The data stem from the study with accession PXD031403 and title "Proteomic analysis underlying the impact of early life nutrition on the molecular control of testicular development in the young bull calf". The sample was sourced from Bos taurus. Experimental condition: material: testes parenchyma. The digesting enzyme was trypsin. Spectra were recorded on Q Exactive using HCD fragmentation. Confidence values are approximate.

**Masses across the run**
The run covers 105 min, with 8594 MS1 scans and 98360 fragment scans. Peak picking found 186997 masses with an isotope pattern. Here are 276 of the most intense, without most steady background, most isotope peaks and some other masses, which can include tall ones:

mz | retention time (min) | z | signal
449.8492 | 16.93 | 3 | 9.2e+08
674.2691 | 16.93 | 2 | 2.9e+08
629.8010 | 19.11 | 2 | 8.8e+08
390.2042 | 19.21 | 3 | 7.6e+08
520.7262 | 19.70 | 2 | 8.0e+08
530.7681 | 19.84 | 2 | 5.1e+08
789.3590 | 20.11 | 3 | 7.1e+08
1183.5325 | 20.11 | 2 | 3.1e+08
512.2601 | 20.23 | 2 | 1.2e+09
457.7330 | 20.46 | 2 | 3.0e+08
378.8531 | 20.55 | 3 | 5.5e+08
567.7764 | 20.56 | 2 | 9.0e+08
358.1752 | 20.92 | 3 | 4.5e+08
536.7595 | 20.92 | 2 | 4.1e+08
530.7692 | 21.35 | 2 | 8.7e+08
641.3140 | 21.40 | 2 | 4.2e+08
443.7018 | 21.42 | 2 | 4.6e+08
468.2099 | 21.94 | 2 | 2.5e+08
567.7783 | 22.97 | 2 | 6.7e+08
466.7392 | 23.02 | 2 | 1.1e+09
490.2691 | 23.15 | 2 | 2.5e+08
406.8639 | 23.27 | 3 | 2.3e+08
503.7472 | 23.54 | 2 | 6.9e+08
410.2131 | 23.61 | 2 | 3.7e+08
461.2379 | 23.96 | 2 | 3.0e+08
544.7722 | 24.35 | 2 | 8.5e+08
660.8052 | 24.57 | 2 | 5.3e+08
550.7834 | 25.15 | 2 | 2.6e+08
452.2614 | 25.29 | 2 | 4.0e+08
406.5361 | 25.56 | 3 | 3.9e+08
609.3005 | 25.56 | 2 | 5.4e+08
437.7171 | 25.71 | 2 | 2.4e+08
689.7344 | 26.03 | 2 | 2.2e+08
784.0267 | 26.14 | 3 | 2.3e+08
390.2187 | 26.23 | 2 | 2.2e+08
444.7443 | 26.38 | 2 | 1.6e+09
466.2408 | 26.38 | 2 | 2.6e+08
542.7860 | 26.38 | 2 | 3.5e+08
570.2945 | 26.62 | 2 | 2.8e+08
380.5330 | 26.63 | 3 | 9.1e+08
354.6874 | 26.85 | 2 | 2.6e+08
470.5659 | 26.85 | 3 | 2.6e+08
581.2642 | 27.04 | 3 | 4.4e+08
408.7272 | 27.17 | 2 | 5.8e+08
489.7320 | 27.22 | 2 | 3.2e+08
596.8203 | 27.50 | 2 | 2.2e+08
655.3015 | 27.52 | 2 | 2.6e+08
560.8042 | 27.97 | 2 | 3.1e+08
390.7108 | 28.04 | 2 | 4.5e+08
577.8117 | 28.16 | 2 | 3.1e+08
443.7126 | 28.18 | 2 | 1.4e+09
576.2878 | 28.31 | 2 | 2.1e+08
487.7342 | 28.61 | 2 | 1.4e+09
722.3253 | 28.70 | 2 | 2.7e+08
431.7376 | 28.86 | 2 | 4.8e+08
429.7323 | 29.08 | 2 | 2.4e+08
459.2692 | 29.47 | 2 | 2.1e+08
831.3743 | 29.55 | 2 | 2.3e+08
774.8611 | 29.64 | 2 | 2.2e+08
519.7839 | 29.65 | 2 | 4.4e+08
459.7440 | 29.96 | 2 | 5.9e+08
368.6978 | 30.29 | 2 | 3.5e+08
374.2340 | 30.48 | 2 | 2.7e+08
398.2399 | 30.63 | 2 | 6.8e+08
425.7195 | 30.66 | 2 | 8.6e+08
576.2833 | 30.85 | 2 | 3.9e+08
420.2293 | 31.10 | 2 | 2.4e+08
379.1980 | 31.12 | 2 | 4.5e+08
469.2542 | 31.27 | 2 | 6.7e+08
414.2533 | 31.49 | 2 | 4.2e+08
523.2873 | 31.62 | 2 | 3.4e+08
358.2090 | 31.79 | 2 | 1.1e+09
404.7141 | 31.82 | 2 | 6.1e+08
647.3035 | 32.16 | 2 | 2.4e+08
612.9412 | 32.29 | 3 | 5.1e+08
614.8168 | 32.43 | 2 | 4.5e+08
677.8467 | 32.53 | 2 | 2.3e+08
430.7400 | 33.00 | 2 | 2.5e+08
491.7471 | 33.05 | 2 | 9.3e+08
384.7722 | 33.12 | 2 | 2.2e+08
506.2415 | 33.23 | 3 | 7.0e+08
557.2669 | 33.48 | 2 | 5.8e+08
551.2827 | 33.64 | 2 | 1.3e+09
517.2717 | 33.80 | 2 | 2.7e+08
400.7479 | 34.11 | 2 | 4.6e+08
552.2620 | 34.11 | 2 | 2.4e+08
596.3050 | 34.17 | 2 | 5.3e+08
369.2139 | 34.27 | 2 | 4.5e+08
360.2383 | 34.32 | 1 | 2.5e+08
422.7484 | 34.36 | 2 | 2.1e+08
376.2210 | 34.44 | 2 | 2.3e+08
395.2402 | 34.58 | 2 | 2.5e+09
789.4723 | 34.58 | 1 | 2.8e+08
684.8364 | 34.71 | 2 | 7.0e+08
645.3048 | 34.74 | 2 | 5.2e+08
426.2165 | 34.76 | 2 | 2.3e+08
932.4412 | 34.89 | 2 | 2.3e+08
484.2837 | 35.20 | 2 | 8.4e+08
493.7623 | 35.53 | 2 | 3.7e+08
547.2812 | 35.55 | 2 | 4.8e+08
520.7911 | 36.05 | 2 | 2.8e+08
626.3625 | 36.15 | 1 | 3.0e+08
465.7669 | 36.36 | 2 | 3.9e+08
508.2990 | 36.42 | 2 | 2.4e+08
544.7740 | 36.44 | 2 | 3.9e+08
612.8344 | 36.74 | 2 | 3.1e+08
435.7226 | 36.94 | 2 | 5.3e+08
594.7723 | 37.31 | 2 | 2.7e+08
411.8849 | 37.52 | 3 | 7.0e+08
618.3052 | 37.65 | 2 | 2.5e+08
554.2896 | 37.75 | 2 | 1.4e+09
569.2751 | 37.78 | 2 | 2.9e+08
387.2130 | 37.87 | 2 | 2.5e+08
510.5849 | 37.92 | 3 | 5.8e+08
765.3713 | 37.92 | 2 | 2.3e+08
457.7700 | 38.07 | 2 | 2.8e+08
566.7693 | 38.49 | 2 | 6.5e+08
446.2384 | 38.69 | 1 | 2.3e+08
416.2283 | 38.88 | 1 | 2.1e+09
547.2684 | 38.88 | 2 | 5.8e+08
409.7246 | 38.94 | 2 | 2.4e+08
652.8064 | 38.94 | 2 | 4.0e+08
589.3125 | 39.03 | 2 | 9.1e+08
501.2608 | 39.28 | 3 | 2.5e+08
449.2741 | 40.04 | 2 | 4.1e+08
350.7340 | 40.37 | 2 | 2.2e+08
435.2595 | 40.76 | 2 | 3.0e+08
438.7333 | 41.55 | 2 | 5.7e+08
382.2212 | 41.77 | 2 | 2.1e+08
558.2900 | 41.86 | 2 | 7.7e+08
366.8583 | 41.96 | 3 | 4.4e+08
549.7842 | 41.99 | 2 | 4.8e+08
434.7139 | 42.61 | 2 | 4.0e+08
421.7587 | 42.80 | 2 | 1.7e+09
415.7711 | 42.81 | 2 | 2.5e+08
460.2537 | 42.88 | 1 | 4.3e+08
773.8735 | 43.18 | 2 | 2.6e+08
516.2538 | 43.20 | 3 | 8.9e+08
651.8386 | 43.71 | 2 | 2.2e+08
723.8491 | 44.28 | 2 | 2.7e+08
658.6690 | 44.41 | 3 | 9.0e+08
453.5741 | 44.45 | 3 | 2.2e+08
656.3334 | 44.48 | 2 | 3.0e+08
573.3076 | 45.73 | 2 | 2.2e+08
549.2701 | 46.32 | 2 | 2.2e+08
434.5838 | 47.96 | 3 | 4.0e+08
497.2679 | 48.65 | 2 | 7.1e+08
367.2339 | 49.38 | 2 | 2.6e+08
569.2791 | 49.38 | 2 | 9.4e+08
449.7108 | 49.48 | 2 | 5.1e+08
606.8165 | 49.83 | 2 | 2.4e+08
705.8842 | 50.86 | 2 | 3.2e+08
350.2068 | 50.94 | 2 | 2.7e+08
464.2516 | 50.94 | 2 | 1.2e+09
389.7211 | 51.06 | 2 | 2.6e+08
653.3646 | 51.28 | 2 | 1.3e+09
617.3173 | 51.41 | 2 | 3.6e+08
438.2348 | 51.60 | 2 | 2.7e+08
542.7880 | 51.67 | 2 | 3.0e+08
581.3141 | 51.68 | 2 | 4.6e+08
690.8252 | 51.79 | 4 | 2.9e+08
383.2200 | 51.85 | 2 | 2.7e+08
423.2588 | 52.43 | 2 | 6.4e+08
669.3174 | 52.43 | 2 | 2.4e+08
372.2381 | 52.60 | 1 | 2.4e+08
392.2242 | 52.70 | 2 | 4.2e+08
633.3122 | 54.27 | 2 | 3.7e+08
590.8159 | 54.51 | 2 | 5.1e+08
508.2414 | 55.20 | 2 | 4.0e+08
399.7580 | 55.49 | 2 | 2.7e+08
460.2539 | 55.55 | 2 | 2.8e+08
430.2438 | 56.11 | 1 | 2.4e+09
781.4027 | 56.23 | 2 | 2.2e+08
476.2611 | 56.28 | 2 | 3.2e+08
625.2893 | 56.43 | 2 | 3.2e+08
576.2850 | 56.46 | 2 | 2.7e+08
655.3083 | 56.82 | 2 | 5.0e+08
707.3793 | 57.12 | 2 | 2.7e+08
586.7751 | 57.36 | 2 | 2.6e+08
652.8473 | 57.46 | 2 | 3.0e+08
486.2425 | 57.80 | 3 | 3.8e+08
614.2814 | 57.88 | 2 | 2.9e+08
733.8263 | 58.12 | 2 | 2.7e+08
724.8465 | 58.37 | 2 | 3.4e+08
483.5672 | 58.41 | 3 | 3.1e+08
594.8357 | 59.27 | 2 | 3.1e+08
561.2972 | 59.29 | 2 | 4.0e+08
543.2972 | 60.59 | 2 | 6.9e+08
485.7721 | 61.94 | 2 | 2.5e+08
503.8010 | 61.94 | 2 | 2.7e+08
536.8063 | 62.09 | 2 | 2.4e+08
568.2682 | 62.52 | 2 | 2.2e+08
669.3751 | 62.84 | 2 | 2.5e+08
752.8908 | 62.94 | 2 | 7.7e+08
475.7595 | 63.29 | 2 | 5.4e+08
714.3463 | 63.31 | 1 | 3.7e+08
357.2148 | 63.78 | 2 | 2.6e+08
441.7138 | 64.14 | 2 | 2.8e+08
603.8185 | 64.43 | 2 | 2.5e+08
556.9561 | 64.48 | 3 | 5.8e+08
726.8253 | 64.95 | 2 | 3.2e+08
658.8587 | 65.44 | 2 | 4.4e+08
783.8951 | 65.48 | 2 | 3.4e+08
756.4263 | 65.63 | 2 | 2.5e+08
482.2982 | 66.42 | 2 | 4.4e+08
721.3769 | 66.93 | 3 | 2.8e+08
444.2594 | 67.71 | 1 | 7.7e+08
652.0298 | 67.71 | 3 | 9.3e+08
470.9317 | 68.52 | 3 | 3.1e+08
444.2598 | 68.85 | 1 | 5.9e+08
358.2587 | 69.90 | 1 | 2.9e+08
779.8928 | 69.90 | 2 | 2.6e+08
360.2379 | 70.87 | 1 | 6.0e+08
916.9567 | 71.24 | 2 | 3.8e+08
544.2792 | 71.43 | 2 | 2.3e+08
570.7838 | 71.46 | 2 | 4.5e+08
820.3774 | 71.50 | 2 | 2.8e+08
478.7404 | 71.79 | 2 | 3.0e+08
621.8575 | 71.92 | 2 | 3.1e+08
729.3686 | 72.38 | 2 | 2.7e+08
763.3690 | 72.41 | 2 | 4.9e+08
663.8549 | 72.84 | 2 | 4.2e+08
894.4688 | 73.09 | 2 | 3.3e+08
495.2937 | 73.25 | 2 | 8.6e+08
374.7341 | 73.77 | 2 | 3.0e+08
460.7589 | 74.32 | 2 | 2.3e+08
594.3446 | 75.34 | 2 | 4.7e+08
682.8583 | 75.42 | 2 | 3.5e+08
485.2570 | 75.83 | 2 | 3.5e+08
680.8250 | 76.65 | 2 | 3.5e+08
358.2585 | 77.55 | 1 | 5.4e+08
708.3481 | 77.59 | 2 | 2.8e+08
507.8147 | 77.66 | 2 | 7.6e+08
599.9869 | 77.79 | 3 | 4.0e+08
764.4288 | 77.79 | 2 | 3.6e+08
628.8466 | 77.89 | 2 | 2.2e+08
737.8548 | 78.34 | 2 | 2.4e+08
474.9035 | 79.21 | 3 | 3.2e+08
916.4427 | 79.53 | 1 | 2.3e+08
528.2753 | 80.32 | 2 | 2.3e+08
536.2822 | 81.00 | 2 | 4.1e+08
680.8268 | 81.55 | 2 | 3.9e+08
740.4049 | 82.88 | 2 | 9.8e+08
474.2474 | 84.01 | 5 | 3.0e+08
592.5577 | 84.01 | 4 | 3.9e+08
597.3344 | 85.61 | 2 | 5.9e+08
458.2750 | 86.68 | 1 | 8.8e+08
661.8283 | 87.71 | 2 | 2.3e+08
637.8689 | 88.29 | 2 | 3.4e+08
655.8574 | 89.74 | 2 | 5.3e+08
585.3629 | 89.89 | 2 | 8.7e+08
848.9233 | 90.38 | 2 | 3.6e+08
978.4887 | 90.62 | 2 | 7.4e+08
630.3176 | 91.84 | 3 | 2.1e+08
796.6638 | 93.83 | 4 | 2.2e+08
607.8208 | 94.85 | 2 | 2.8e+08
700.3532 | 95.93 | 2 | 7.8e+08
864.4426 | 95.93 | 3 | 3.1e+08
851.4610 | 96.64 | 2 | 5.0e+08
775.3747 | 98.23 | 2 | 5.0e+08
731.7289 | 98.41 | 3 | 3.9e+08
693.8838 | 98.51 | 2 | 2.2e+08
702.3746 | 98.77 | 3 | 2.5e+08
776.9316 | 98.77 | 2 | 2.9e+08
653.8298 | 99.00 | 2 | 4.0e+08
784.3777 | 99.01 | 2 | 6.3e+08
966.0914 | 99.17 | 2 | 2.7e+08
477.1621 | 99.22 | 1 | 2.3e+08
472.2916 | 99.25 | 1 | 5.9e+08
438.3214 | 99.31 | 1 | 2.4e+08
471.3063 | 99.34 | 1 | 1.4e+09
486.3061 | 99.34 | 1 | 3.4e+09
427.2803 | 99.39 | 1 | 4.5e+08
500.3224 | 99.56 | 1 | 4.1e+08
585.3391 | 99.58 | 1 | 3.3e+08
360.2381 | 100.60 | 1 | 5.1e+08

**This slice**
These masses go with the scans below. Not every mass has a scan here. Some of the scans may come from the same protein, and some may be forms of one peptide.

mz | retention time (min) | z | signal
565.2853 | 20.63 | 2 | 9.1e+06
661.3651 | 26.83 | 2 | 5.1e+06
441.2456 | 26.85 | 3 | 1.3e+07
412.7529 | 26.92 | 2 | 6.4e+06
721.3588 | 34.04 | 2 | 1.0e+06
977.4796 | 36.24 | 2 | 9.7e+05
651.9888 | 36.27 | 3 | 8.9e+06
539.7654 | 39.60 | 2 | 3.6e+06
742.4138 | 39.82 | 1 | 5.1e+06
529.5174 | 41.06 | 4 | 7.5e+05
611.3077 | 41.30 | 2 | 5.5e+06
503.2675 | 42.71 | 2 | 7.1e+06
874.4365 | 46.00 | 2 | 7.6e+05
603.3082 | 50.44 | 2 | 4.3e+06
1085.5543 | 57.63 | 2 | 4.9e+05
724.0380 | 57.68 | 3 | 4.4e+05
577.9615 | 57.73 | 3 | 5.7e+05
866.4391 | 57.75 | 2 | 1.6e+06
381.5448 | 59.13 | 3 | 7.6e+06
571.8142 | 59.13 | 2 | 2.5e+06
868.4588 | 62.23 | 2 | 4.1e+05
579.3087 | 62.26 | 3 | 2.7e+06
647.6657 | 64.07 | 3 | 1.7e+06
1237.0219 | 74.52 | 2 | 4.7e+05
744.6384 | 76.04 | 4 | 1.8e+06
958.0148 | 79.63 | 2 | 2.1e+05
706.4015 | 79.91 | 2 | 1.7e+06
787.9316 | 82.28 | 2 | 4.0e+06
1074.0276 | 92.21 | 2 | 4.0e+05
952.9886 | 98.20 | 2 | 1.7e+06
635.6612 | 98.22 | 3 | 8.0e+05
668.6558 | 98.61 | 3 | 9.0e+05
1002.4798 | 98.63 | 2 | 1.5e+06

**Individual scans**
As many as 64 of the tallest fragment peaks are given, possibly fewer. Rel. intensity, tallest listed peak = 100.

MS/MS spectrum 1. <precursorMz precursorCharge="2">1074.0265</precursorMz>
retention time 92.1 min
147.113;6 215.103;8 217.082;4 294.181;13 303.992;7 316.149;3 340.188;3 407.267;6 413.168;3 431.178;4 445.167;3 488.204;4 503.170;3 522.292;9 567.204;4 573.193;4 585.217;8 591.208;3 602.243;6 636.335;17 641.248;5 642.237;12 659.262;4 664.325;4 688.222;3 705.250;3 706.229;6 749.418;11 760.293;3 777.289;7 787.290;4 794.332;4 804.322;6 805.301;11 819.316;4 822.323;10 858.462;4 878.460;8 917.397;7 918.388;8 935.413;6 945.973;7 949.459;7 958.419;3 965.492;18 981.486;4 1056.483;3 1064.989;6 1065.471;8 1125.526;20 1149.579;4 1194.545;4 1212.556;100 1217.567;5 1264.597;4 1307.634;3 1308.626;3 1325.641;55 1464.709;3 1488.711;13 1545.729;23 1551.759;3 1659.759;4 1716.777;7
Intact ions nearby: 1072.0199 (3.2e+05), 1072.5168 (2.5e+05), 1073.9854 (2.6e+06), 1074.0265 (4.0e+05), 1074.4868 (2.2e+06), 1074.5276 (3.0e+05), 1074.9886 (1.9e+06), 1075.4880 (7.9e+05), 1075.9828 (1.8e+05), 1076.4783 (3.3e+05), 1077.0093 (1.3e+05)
Proposed sequence: GQAPLESSLDSLGDISLDSSR
Confidence: very likely, 90%
Fragment matches:
  664.325 y6
  945.973 y18++
  949.459 y9
  981.486 y19++
  1149.579 y11
  1264.597 y12
  1464.709 y14
  1551.759 y15

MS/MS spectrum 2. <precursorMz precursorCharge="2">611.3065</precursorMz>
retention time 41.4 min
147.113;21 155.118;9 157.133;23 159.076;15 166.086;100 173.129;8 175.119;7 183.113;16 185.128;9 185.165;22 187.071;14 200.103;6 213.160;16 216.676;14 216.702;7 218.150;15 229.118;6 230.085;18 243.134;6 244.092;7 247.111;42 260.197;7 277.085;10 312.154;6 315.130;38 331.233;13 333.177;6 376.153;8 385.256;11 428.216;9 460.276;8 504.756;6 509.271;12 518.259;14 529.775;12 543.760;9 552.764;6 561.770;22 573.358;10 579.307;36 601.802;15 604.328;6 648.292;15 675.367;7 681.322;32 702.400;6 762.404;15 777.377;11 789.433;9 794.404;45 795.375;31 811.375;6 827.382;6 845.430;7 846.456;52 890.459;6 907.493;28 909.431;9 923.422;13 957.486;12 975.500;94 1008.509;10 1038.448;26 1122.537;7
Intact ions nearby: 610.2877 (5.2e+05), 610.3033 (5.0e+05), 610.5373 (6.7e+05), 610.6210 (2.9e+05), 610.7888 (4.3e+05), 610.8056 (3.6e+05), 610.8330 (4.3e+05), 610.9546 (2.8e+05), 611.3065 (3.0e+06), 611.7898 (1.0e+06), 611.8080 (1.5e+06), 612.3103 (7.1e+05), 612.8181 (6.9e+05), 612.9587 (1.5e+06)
Proposed sequence: VM[Oxidation]EGSELELAK
Confidence: near certain, 99%
Fragment matches:
  147.113 y1
  183.113 b2-CH4SO
  218.150 y2
  247.111 b2
  312.154 b3-CH4SO
  331.233 y3
  376.153 b3
  460.276 y4
  529.775 y10-CH4SO++
  552.764 y10-H2O++
  561.770 y10++
  573.358 y5
  579.307 precursor-CH4SO++
  702.400 y6
  789.433 y7
  827.382 b8-CH4SO
  846.456 y8
  957.486 y9-H2O
  975.500 y9
  1122.537 y10
Looks chimeric with: ALDGAFTEENR [z=2] - y1 175.119, b2 185.128, b5 428.216, y5 648.292, y8 923.422, y9 1038.448

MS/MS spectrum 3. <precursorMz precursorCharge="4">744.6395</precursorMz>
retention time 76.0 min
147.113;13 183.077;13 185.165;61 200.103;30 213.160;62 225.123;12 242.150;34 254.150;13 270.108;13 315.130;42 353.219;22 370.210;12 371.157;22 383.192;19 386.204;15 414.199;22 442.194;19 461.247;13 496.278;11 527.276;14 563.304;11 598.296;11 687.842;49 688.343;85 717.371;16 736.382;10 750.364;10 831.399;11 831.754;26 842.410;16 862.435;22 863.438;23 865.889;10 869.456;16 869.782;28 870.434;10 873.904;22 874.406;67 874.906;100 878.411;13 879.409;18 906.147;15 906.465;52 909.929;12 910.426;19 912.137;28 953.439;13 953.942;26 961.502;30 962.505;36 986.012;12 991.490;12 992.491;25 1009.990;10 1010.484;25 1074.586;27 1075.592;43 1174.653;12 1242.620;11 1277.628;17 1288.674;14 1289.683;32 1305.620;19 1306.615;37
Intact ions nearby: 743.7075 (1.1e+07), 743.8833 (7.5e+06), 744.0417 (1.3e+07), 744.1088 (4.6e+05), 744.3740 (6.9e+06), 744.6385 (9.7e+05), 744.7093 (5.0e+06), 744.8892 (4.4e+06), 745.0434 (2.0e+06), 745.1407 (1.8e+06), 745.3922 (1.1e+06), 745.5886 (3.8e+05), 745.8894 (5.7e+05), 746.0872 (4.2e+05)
Proposed sequence: LQQLGEAHQAQTEALRQELAEAVASQR
Confidence: toss-up, 60%
Fragment matches:
  225.123 b2-NH3
  242.150 b2
  370.210 b3
  461.247 y4
  831.754 y23+++
  869.456 y24+++
  912.137 y25+++
  986.012 y18++

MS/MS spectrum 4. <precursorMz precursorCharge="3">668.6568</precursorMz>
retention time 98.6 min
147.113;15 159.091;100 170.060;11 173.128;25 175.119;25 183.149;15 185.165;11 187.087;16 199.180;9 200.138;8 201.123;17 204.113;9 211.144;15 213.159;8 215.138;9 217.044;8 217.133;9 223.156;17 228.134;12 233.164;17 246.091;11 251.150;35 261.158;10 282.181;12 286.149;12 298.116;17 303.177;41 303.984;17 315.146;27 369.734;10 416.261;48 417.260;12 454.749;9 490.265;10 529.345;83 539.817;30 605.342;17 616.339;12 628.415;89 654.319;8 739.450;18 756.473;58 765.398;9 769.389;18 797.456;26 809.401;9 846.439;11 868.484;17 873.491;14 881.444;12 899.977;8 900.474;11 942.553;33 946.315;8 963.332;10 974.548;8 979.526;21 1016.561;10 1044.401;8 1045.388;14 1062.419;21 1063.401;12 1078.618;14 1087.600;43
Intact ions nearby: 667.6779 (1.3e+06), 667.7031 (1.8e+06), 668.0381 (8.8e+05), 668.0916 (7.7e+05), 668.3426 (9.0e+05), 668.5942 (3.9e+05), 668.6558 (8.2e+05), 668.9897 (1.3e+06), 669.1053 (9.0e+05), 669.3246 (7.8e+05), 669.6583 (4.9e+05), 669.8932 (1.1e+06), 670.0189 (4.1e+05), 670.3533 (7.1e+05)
Proposed sequence: MNSQEEDEVWQVIIGAR
Confidence: near certain, 99%
Fragment matches:
  159.091 immonium W
  175.119 y1
  185.165 int(VI-CO)
  200.138 int(QV-CO)
  213.159 int(VI)
  228.134 int(QV)
  246.091 b2
  286.149 y3-NH3
  303.177 y3
  315.146 int(WQ)
  416.261 y4
  529.345 y5
  628.415 y6
  739.450 y7-NH3
  756.473 y7
  942.553 y8
  946.315 b8-NH3
  963.332 b8
  1044.401 b9-H2O

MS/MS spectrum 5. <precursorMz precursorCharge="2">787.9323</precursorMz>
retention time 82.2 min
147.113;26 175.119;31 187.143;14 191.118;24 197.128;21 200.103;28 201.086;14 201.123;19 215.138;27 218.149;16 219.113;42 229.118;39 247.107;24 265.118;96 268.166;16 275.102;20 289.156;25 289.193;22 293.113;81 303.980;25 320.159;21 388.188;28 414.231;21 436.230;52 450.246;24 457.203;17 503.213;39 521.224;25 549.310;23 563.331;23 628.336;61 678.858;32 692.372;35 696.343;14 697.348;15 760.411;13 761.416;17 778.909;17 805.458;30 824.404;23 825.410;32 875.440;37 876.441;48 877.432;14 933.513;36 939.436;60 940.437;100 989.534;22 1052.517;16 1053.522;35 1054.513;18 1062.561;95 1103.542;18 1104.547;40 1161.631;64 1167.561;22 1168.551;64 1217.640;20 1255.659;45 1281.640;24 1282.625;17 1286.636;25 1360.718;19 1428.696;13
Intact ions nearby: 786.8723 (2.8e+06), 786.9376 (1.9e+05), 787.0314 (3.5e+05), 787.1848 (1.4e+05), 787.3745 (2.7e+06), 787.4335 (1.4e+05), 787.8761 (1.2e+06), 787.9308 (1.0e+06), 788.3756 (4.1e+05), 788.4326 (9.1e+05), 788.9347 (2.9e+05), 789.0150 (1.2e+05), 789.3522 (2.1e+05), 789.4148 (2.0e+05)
Proposed sequence: LTAQVEQLELFQR
Confidence: near certain, 99%
Fragment matches:
  175.119 y1
  187.143 a2
  197.128 b2-H2O
  215.138 b2
  268.166 b3-H2O
  414.231 b4
  450.246 y3
  563.331 y4
  692.372 y5
  805.458 y6
  933.513 y7
  1062.561 y8
  1161.631 y9
  1255.659 b11-NH3
  1360.718 y11
Looks chimeric with: EYLDIDQM[Oxidation]IFNR [z=2] - b2 293.113, y3 436.230, b4 521.224, y4 549.310, y6 824.404, y7 939.436, y8 1052.517

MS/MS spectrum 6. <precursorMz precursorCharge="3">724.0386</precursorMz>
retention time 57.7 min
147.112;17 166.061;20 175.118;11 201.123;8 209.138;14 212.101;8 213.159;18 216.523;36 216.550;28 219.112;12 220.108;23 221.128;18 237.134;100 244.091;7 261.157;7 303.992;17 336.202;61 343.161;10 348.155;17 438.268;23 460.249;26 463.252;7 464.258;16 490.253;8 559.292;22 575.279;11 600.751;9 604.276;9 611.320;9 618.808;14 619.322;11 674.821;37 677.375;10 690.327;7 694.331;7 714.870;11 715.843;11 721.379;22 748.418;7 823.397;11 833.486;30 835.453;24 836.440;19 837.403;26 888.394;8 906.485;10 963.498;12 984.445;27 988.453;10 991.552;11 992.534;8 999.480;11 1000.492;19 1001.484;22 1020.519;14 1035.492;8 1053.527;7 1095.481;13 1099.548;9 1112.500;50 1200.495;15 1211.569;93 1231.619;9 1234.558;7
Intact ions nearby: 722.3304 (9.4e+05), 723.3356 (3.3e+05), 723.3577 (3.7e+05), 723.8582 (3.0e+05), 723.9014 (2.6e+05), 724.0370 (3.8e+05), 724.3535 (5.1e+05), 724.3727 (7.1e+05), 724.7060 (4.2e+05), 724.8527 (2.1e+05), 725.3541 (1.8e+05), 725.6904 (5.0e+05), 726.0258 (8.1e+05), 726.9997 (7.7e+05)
Proposed sequence: VSASGPETPLGGPGGASATLTAGSK
Confidence: near certain, 99%
Fragment matches:
  147.112 y1
  463.252 y5
  559.292 y13++
  677.375 y7
  721.379 y17++
  748.418 y8
  835.453 y9
  836.440 y19++
  906.485 y10
  963.498 y11
  1020.519 y12
  1035.492 b12-H2O
  1053.527 b12
  1231.619 y15
Looks chimeric with: VHVQFFDDSPTR [z=2] - y1 175.118, b2 237.134, b3 336.202, y4 460.249, b4 464.258, y5 575.279, b8 988.453, y9 1112.500, y10 1211.569

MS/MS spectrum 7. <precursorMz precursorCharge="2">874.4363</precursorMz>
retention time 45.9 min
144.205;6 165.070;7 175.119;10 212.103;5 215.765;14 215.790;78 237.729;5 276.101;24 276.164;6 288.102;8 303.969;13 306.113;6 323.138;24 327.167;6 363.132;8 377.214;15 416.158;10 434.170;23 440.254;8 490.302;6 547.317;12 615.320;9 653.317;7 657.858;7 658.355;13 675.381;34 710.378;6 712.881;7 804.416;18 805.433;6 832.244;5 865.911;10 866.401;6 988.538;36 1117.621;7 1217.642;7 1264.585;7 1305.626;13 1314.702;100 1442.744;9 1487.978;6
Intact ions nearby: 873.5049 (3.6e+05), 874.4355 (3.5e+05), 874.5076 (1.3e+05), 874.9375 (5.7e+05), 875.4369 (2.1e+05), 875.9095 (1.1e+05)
Proposed sequence: ASM[Oxidation]QPTQIAEGAGITTR
Confidence: near certain, 99%
Fragment matches:
  175.119 y1
  276.101 int(M[Oxidation]Q)
  276.164 y2
  288.102 b3-H2O
  306.113 b3
  327.167 int(QPT)
  363.132 int(SM[Oxidation]Q)
  377.214 y3
  416.158 b4-H2O
  434.170 b4
  490.302 y4
  547.317 y5
  657.858 y13++
  658.355 y7-NH3
  675.381 y7
  712.881 y14-H2O++
  804.416 y8
  865.911 precursor-NH3++
  988.538 y10
  1217.642 y12
  1314.702 y13
  1442.744 y14

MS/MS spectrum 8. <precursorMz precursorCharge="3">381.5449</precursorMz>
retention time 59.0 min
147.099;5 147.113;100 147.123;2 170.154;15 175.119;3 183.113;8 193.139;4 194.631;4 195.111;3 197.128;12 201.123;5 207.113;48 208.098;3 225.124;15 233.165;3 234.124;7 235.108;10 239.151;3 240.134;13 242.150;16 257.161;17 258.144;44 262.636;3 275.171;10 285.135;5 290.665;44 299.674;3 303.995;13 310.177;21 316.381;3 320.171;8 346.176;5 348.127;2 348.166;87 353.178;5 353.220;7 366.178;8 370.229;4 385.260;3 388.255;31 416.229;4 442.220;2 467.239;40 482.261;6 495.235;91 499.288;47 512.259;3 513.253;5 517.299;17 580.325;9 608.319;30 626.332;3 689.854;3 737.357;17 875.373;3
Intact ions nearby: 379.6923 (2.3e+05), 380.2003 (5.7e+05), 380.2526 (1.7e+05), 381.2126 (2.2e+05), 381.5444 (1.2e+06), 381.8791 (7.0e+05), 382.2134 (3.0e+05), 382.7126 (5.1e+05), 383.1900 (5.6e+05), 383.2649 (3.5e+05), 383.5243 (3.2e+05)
Proposed sequence: EVHFLELQK
Confidence: near certain, 99%
Fragment matches:
  147.113 y1
  194.631 y3++
  201.123 a2
  242.150 int(LQ)
  257.161 y2-H2O
  258.144 y2-NH3
  275.171 y2
  285.135 int(HF)
  348.166 b3-H2O
  366.178 b3
  388.255 y3
  495.235 b4-H2O
  499.288 y4-H2O
  513.253 b4
  517.299 y4
  608.319 b5-H2O
  626.332 b5
  737.357 b6-H2O

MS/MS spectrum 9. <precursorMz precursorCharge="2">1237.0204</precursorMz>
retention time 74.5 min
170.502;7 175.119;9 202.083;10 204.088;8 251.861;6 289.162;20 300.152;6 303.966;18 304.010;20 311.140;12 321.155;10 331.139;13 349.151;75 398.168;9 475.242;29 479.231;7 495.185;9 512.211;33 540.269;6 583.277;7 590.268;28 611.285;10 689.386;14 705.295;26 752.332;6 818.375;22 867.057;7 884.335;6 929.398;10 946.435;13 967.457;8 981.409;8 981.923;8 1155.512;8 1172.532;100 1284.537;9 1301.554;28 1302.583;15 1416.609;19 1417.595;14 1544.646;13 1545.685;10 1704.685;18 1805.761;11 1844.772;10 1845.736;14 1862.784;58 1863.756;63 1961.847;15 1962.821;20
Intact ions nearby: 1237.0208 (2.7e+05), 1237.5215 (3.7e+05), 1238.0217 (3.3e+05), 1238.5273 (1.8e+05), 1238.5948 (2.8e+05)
Proposed sequence: NSFYVGTC[Carbamidomethyl]QDEPEQLDDWNR
Confidence: near certain, 99%
Fragment matches:
  175.119 y1
  202.083 b2
  289.162 y2
  311.140 int(FY)
  321.155 a3
  331.139 b3-H2O
  349.151 b3
  398.168 int(SFY)
  475.242 y3
  495.185 b4-NH3
  512.211 b4
  583.277 int(PEQLD)
  590.268 y4
  611.285 b5
  705.295 y5
  752.332 b7-NH3
  818.375 y6
  929.398 b8
  946.435 y7
  981.409 y16++
  1155.512 y9-NH3
  1172.532 y9
  1284.537 y10-NH3
  1301.554 y10
  1416.609 y11
  1544.646 y12
  1704.685 y13
  1805.761 y14
  1844.772 y15-H2O
  1845.736 y15-NH3
  1862.784 y15
  1961.847 y16

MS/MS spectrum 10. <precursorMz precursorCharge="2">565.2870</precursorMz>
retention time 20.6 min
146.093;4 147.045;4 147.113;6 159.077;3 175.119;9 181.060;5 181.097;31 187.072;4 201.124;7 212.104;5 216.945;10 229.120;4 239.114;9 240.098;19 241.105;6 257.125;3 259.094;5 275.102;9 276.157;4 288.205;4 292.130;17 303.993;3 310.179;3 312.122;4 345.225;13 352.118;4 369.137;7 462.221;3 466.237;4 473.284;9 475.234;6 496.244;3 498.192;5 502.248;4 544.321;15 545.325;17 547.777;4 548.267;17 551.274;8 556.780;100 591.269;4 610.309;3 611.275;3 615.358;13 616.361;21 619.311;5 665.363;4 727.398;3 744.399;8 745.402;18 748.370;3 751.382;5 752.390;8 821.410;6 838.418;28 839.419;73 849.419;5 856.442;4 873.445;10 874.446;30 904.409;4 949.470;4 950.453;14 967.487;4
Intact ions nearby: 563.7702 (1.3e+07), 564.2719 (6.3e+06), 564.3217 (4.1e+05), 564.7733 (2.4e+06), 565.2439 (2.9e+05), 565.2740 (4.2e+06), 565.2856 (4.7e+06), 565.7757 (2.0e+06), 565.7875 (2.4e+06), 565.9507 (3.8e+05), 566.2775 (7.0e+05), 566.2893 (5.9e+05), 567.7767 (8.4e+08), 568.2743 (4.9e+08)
Proposed sequence: QQEEAAQGLR
Confidence: very likely, 90%
Fragment matches:
  175.119 y1
  239.114 b2-H2O
  240.098 b2-NH3
  257.125 b2
  288.205 y2
  345.225 y3
  369.137 b3-NH3
  473.284 y4
  544.321 y5
  615.358 y6
  744.399 y7
  873.445 y8

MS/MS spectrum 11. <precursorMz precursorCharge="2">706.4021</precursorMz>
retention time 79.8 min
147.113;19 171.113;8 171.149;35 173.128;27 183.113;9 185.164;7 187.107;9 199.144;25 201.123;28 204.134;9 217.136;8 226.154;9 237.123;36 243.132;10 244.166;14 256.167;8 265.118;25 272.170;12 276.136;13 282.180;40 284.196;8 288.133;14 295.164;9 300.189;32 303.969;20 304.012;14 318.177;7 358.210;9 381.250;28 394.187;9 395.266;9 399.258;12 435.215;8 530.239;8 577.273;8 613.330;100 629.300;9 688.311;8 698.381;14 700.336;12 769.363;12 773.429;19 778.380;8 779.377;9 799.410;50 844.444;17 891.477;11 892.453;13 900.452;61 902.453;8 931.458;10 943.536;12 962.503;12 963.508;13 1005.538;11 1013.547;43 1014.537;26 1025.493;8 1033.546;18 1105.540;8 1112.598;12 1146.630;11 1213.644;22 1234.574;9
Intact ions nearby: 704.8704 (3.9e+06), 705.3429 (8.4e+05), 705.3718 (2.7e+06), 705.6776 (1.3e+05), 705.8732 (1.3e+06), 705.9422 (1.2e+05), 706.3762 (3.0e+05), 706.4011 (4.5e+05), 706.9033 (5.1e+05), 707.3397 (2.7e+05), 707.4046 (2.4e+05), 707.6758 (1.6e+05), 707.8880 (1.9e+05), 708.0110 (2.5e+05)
Proposed sequence: VVTVLTWPGTNPK
Confidence: near certain, 99%
Fragment matches:
  147.113 y1
  171.149 a2
  173.128 int(VT-CO)
  183.113 int(VT-H2O)
  199.144 b2
  201.123 int(VT)
  226.154 y2-H2O
  244.166 y2
  282.180 b3-H2O
  288.133 int(TW)
  300.189 b3
  358.210 y3
  381.250 b4-H2O
  399.258 b4
  613.330 y6
  799.410 y7
  900.452 y8
  1013.547 y9
  1112.598 y10
  1213.644 y11
Looks chimeric with: HTFSGVASVESSSGEAFHVGK [z=3] - y2 204.134, b5 530.239, b6 629.300, b7 700.336, y9 931.458, y12 1234.574

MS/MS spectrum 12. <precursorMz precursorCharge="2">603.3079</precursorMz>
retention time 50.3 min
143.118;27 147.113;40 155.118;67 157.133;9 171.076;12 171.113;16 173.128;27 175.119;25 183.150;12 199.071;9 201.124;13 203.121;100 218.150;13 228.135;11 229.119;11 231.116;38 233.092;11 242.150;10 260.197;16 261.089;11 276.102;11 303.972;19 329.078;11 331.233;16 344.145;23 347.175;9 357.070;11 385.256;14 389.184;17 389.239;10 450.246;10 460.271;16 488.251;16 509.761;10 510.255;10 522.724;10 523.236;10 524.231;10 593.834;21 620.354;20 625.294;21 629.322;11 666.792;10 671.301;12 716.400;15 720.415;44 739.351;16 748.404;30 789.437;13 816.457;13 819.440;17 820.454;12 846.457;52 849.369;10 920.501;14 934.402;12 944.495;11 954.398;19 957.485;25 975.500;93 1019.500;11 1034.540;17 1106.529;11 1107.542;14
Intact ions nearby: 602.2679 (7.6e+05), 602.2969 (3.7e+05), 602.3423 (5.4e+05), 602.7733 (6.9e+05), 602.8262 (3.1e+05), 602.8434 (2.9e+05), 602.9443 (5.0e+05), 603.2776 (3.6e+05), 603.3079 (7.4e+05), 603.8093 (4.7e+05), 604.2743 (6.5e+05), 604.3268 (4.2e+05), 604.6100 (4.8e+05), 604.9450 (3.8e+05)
Against scan 2, the neutral mass is about 16.00 Da lighter. The peaks in common include that scan's y1, y2, y3, y4, y7, y8 and y9. Moved by the same mass: that scan's b2 to 231.116, y10 to 1106.529.
Proposed sequence: VMEGSELELAK
Confidence: near certain, 99%
Fragment matches:
  147.113 y1
  201.124 y2-NH3
  203.121 a2
  218.150 y2
  231.116 b2
  331.233 y3
  460.271 y4
  488.251 y9++
  789.437 y7
  846.457 y8
  957.485 y9-H2O
  975.500 y9
  1106.529 y10
  1107.542 y10 13C

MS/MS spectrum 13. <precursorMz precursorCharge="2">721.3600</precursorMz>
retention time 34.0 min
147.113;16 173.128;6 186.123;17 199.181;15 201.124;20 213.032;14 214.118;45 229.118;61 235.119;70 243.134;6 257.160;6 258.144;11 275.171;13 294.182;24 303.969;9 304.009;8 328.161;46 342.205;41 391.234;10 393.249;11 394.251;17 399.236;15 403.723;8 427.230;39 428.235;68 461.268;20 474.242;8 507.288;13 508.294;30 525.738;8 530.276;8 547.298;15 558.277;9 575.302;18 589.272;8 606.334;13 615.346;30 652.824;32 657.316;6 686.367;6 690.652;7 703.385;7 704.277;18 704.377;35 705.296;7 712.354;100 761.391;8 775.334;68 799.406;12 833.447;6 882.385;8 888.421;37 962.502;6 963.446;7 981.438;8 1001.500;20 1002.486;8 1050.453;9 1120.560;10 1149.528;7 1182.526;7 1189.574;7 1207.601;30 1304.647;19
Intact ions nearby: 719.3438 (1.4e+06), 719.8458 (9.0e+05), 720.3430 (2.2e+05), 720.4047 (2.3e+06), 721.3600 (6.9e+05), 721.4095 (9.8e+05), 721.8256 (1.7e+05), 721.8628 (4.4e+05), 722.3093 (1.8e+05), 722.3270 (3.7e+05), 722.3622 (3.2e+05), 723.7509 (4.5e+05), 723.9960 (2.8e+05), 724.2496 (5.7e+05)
Proposed sequence: HPSSAEC[Carbamidomethyl]LVSVQK
Confidence: near certain, 99%
Fragment matches:
  147.113 y1
  235.119 b2
  257.160 y2-H2O
  258.144 y2-NH3
  275.171 y2
  461.268 y4
  525.738 b10-H2O++
  652.824 y12++
  712.354 precursor-H2O++
  833.447 y7
  882.385 b8
  962.502 y8
  963.446 b9-H2O
  981.438 b9
  1050.453 b10-H2O
  1120.560 y10
  1149.528 b11-H2O
  1189.574 y11-H2O
  1207.601 y11
  1304.647 y12

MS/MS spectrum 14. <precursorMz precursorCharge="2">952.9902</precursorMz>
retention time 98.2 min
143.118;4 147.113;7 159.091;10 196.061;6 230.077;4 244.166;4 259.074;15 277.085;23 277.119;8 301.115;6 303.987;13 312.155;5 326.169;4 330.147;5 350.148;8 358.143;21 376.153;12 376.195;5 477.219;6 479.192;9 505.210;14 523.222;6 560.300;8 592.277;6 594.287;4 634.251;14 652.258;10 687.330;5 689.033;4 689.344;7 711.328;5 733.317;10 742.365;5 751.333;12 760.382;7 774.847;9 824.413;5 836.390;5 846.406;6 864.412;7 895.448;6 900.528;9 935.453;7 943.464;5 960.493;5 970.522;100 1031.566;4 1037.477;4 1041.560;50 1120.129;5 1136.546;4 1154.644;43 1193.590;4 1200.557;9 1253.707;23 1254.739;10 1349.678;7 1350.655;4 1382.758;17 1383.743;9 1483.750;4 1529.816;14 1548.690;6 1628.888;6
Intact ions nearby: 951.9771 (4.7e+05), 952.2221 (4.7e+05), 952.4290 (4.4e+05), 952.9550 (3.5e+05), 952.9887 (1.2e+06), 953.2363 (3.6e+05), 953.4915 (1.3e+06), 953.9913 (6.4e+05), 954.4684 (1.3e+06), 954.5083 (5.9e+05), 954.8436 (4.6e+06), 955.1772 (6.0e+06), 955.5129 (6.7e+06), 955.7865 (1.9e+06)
Proposed sequence: EM[Oxidation]VFEVLAPLAENDAIK
Confidence: near certain, 99%
Fragment matches:
  147.113 y1
  230.077 int(ND)
  259.074 b2-H2O
  277.085 b2
  277.119 int(FE)
  301.115 int(NDA)
  312.155 b3-CH4SO
  358.143 b3-H2O
  376.153 b3
  505.210 b4-H2O
  523.222 b4
  560.300 y5
  634.251 b5-H2O
  652.258 b5
  687.330 b6-CH4SO
  689.344 y6
  733.317 b6-H2O
  742.365 y7-H2O
  751.333 b6
  760.382 y7
  846.406 b7-H2O
  864.412 b7
  935.453 b8
  970.522 y9
  1041.560 y10
  1154.644 y11
  1253.707 y12
  1382.758 y13
  1529.816 y14
  1628.888 y15

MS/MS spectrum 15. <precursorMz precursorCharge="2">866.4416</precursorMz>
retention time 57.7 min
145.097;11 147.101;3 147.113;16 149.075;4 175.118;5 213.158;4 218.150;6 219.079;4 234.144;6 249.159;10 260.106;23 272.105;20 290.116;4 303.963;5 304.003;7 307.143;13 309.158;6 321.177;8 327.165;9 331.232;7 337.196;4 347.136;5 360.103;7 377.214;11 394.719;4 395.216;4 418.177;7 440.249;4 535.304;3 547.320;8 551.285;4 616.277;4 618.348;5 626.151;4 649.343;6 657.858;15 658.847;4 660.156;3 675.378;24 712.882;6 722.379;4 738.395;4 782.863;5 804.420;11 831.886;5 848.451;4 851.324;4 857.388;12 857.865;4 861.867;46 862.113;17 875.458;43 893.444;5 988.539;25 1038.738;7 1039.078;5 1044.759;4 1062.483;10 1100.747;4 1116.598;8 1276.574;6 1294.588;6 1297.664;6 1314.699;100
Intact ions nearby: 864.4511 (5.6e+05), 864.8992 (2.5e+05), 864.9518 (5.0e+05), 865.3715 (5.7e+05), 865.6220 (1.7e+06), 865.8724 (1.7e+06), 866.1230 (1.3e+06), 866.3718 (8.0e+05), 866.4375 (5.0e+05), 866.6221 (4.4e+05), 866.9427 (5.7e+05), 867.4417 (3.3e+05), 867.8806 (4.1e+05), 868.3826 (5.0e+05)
Compared with scan 7, this peptide measures about 15.99 Da lighter. Shared peaks include scan 7's y1, y3, y5, y7, y8, y10, y13 and y13++. Shifted by that mass: that scan's b3 to 290.116, b4 to 418.177.
Proposed sequence: ASMQPTQIAEGAGITTR
Confidence: near certain, 99%
Fragment matches:
  175.118 y1
  219.079 int(SM)
  260.106 int(MQ)
  272.105 b3-H2O
  290.116 b3
  309.158 int(QPT-H2O)
  327.165 int(QPT)
  347.136 int(SMQ)
  377.214 y3
  418.177 b4
  440.249 int(PTQI)
  547.320 y5
  616.277 b6
  649.343 y13-NH3++
  657.858 y13++
  675.378 y7
  712.882 y14-H2O++
  804.420 y8
  875.458 y9
  988.539 y10
  1116.598 y11
  1297.664 y13-NH3
  1314.699 y13

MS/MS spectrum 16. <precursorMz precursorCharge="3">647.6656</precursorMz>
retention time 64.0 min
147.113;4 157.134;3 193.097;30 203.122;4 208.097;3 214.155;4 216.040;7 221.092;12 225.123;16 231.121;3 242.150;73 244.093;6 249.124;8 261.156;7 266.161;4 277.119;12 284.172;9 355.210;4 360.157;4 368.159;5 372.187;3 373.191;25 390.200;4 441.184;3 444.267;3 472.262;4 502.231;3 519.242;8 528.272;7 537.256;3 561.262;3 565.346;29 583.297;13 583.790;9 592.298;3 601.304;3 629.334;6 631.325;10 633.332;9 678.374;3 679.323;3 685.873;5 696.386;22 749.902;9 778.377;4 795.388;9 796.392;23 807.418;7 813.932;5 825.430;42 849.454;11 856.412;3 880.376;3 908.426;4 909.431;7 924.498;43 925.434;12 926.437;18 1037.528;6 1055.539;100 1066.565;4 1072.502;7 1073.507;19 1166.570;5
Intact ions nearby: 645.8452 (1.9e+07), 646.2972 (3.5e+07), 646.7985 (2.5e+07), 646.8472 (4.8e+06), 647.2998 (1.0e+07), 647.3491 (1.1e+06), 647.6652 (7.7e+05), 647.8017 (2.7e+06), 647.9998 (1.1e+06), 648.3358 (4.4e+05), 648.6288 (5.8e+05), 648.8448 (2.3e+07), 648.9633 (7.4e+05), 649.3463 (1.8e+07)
Proposed sequence: DQAQQLAAAAEEREAALR
Confidence: very likely, 90%
Fragment matches:
  244.093 b2
  629.334 y12++
  685.873 y13++
  749.902 y14++
  813.932 y15++
  849.454 y16++
Looks chimeric with: GYFEYIEENK [z=2] - y1 147.113, b2 221.092, y2 261.156, b3 368.159, y3 390.200, y4 519.242, y6 795.388

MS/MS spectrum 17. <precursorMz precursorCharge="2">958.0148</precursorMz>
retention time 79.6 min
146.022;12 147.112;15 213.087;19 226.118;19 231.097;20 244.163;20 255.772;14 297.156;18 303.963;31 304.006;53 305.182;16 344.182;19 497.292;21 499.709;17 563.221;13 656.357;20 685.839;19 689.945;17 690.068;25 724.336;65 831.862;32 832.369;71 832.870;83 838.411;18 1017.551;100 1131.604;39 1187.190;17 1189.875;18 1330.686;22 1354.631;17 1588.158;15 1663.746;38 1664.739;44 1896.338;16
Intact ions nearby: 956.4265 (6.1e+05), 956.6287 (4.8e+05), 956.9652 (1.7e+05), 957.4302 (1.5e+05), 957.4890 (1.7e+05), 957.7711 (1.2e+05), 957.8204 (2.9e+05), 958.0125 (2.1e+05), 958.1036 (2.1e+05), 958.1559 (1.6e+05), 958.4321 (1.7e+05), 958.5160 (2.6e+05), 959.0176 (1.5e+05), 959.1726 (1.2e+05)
Proposed sequence: TELLQAQNPPELYLSAK
Confidence: near certain, 99%
Fragment matches:
  147.112 y1
  213.087 b2-H2O
  231.097 b2
  305.182 y3
  344.182 b3
  656.357 b6
  1017.551 y9
  1131.604 y10
  1330.686 y12

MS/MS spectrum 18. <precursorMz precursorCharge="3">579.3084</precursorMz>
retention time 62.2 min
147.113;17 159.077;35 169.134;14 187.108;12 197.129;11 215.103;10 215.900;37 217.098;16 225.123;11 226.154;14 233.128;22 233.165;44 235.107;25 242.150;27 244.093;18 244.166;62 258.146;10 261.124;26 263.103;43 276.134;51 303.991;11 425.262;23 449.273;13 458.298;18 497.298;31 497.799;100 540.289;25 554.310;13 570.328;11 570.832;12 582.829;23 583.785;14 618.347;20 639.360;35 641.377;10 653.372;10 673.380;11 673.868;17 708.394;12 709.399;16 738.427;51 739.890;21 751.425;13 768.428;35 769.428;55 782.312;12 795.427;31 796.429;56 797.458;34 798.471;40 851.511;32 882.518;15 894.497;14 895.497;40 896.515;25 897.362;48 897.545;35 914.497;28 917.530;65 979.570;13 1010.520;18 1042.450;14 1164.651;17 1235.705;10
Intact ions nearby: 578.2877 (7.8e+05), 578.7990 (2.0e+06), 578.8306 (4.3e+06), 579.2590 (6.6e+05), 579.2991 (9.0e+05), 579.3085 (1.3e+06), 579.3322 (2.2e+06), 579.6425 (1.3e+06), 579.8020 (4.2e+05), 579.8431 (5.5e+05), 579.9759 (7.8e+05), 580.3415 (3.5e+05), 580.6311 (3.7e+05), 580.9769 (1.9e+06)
Proposed sequence: SAVDQAGGAQIVVDHLR
Confidence: near certain, 99%
Fragment matches:
  159.077 b2
  258.146 b3
  425.262 y3
  540.289 y4
  582.829 y11++
  618.347 y12++
  639.360 y5
  673.868 y13-NH3++
  738.427 y6
  739.890 y14++
  851.511 y7
  979.570 y8
  1164.651 y11
Looks chimeric with: FDVSSYPTLK [z=2] - y1 147.113, b2 263.103, y4 458.298, y6 708.394, y7 795.427, y8 894.497

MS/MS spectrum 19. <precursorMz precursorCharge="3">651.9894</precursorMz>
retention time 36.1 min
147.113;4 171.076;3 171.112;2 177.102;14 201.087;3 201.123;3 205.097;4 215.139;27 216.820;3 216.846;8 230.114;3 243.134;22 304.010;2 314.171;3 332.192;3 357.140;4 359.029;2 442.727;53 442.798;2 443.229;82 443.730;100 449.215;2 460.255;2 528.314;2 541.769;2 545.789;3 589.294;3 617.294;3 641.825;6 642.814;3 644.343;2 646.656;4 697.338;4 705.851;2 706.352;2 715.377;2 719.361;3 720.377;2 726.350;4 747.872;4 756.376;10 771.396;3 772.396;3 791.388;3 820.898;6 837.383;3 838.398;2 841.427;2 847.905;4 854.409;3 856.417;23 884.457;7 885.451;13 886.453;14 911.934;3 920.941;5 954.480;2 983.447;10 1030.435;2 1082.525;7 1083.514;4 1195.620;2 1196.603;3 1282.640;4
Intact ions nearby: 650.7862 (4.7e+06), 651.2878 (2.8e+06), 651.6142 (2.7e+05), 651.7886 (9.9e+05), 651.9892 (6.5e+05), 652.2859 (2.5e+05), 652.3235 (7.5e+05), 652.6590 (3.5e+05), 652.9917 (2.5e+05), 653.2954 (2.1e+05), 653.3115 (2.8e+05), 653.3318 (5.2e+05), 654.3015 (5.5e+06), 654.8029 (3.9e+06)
Proposed sequence: LEAETQSLVEQHEQGQK
Confidence: near certain, 99%
Fragment matches:
  147.113 y1
  201.087 int(EA)
  201.123 int(SL)
  215.139 a2
  230.114 int(TQ)
  243.134 b2
  314.171 b3
  332.192 y3
  443.229 y4-NH3
  460.255 y4
  541.769 y9++
  589.294 y5
  641.825 y11++
  697.338 y12-NH3++
  705.851 y12++
  706.352 y12++ 13C
  726.350 y6
  747.872 b13++
  756.376 y13++
  820.898 y14++
  837.383 y7-NH3
  847.905 y15-NH3++
  854.409 y7
  856.417 y15++
  911.934 y16-H2O++
  920.941 y16++
  954.480 b9-NH3
  983.447 y8
  1082.525 y9
  1083.514 b10-NH3
  1195.620 y10
  1282.640 y11

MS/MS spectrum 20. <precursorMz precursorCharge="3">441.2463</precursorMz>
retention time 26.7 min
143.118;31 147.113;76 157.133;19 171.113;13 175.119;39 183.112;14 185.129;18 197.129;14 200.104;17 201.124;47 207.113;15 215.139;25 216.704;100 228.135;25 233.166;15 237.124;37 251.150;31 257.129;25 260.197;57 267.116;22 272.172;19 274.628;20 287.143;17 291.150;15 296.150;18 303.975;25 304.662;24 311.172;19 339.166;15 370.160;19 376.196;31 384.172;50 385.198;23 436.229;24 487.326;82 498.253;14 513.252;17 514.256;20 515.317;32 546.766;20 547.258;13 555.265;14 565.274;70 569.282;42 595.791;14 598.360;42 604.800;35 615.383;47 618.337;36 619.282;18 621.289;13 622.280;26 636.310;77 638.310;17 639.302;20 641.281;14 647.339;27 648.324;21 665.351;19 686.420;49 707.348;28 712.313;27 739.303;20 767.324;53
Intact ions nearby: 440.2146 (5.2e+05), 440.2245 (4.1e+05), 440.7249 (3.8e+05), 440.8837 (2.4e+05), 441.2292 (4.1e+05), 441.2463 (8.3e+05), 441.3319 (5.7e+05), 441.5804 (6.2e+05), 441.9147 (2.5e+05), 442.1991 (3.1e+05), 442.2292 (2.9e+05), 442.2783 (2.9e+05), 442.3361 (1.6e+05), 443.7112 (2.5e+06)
Proposed sequence: LHGQEAAQGAVLK
Confidence: near certain, 99%
Fragment matches:
  147.113 y1
  228.135 int(GAV)
  251.150 b2
  260.197 y2
  274.628 b5-NH3++
  436.229 b4
  487.326 y5
  547.258 b5-H2O
  565.274 b5
  598.360 y6-NH3
  615.383 y6
  619.282 b6-NH3
  636.310 b6
  686.420 y7
  707.348 b7

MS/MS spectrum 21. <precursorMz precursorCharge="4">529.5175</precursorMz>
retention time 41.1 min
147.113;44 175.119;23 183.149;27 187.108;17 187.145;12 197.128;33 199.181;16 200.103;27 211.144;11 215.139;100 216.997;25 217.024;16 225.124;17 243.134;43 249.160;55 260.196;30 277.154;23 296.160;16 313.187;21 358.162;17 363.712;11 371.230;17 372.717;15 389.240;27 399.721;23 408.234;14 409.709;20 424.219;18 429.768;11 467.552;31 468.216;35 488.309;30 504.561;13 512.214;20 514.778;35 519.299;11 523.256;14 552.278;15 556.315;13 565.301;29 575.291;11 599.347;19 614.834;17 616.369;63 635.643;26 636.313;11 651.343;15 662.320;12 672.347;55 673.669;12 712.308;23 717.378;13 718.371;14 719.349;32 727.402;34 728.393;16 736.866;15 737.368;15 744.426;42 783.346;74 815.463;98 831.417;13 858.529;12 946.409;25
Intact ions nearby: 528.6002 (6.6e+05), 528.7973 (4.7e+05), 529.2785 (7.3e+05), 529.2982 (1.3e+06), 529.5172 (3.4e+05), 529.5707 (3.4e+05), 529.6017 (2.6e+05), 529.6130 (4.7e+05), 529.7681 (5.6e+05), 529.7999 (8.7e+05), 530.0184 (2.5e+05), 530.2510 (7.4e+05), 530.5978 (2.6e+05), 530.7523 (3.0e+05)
Proposed sequence: AAQQAASSSGQGQQAQTPTGLK
Confidence: toss-up, 60%
Fragment matches:
  147.113 y1
  249.160 y5-H2O++
  260.196 y2
  363.712 y7-H2O++
  372.717 y7++
  399.721 y8-NH3++
  408.234 y8++
  523.256 b6-H2O
  599.347 y6-NH3
  616.369 y6
  727.402 y7-NH3
  744.426 y7
  815.463 y8

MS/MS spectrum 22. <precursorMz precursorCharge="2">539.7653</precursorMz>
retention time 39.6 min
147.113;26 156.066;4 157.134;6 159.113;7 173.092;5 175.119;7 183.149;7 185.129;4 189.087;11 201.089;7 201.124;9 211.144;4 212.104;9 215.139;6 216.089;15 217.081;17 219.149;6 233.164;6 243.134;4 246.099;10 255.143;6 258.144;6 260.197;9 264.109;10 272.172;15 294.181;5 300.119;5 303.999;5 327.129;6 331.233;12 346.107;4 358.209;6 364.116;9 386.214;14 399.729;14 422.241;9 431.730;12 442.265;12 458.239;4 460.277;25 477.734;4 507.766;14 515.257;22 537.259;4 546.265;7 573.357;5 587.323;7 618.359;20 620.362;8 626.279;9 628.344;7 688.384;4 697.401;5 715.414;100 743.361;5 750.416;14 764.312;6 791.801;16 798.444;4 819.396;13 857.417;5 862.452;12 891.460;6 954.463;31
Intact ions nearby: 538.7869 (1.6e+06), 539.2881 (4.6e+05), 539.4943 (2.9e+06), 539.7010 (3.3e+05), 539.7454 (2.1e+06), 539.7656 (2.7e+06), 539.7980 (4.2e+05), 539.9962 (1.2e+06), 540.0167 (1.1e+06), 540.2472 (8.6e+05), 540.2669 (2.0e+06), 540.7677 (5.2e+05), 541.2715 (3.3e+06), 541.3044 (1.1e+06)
Proposed sequence: SEM[Oxidation]PPVQFK
Confidence: near certain, 99%
Fragment matches:
  147.113 y1
  189.087 a2
  217.081 b2
  294.181 y2
  300.119 b3-CH4SO
  346.107 b3-H2O
  358.209 y6++
  364.116 b3
  399.729 y7-CH4SO++
  422.241 y3
  431.730 y7++
  507.766 precursor-CH4SO++
  618.359 y5
  715.414 y6
  862.452 y7

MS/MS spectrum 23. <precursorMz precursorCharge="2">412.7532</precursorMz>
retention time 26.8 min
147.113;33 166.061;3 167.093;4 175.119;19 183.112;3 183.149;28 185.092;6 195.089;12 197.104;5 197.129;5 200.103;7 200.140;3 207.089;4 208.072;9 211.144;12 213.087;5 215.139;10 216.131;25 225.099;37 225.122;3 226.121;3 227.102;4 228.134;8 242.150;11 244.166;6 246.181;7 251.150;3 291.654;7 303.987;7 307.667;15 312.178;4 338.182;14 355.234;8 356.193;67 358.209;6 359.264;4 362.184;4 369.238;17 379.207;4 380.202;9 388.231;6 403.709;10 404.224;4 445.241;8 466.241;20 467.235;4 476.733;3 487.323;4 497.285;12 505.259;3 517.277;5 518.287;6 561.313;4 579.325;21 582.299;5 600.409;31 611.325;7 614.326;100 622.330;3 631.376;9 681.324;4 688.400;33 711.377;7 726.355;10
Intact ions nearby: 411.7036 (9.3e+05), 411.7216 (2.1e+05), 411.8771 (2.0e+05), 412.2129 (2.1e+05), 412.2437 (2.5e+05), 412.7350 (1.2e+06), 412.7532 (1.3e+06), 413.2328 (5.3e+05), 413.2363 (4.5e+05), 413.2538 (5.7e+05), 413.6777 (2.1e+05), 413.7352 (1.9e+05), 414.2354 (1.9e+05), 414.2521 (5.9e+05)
Proposed sequence: SHIQLVK
Confidence: near certain, 99%
Fragment matches:
  147.113 y1
  197.104 a2
  207.089 b2-H2O
  225.099 b2
  244.166 y4++
  246.181 y2
  338.182 b3
  355.234 int(IQL)
  359.264 y3
  369.238 y6++
  379.207 int(HIQ)
  466.241 b4
  487.323 y4
  561.313 b5-H2O
  579.325 b5
  600.409 y5

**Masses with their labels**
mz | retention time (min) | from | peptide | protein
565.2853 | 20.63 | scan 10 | QQEEAAQGLR | NUMA1
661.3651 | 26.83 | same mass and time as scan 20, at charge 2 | LHGQEAAQGAVLK | NUMA1
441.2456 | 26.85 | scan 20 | LHGQEAAQGAVLK | NUMA1
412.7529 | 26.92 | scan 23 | SHIQLVK | DIABLO
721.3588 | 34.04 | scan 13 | HPSSAEC[Carbamidomethyl]LVSVQK | NUMA1
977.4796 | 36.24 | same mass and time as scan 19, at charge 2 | LEAETQSLVEQHEQGQK | NUMA1
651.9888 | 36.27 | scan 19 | LEAETQSLVEQHEQGQK | NUMA1
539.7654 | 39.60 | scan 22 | SEM[Oxidation]PPVQFK | RAP1GDS1
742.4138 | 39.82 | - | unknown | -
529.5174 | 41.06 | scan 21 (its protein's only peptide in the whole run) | AAQQAASSSGQGQQAQTPTGLK (uncertain) | CSNK1A1, if the peptide is right (rests on one peptide)
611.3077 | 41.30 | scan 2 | VM[Oxidation]EGSELELAK | NUMA1
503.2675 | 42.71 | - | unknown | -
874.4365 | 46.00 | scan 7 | ASM[Oxidation]QPTQIAEGAGITTR | NUMA1
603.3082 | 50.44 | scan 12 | VMEGSELELAK | NUMA1
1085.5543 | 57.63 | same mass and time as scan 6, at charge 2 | VSASGPETPLGGPGGASATLTAGSK | LEMD3
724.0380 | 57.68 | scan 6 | VSASGPETPLGGPGGASATLTAGSK | LEMD3
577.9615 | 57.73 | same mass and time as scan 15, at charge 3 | ASMQPTQIAEGAGITTR | NUMA1
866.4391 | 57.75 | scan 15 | ASMQPTQIAEGAGITTR | NUMA1
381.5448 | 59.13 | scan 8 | EVHFLELQK | NUMA1
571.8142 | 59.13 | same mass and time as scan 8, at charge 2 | EVHFLELQK | NUMA1
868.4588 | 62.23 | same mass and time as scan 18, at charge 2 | SAVDQAGGAQIVVDHLR | RAP1GDS1
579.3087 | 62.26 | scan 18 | SAVDQAGGAQIVVDHLR | RAP1GDS1
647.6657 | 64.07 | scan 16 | DQAQQLAAAAEEREAALR | NUMA1
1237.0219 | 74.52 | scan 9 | NSFYVGTC[Carbamidomethyl]QDEPEQLDDWNR | NUMA1
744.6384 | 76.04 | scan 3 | LQQLGEAHQAQTEALRQELAEAVASQR (uncertain) | NUMA1, if the peptide is right
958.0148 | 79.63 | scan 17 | TELLQAQNPPELYLSAK | BAG5
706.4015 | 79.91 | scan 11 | VVTVLTWPGTNPK | ACY1
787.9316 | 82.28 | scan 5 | LTAQVEQLELFQR | NUMA1
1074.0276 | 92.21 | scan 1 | GQAPLESSLDSLGDISLDSSR | NUMA1
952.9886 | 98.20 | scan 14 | EM[Oxidation]VFEVLAPLAENDAIK | RAP1GDS1
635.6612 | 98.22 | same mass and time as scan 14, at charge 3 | EM[Oxidation]VFEVLAPLAENDAIK | RAP1GDS1
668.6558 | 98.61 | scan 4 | MNSQEEDEVWQVIIGAR | DIABLO
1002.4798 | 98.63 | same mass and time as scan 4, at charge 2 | MNSQEEDEVWQVIIGAR | DIABLO

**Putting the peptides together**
- Scans 1, 2, 5, 7, 8, 9, 10, 12, 13, 15, 16, 19 and 20: 11 peptides of Nuclear mitotic apparatus protein 1 (NUMA1, A0ABI0P0E9). These scans cover residues 74-97, 178-186, 540-549, 579-596, 738-754, 1068-1080, 1532-1544, 1780-1800, 1898-1917 and 1966-1982 of its 2114 residues. Scan 3 may belong here too.
- Scans 4 and 23: 2 peptides of Diablo IAP-binding mitochondrial protein (DIABLO, A0AAA9T9X9). These scans cover residues 170-186 and 231-237 of its 286 residues.
- Scans 14, 18 and 22: 3 peptides of Rap1 GTPase-GDP dissociation stimulator 1 (RAP1GDS1, Q04173). These scans cover residues 125-141, 243-259 and 414-422 of its 608 residues.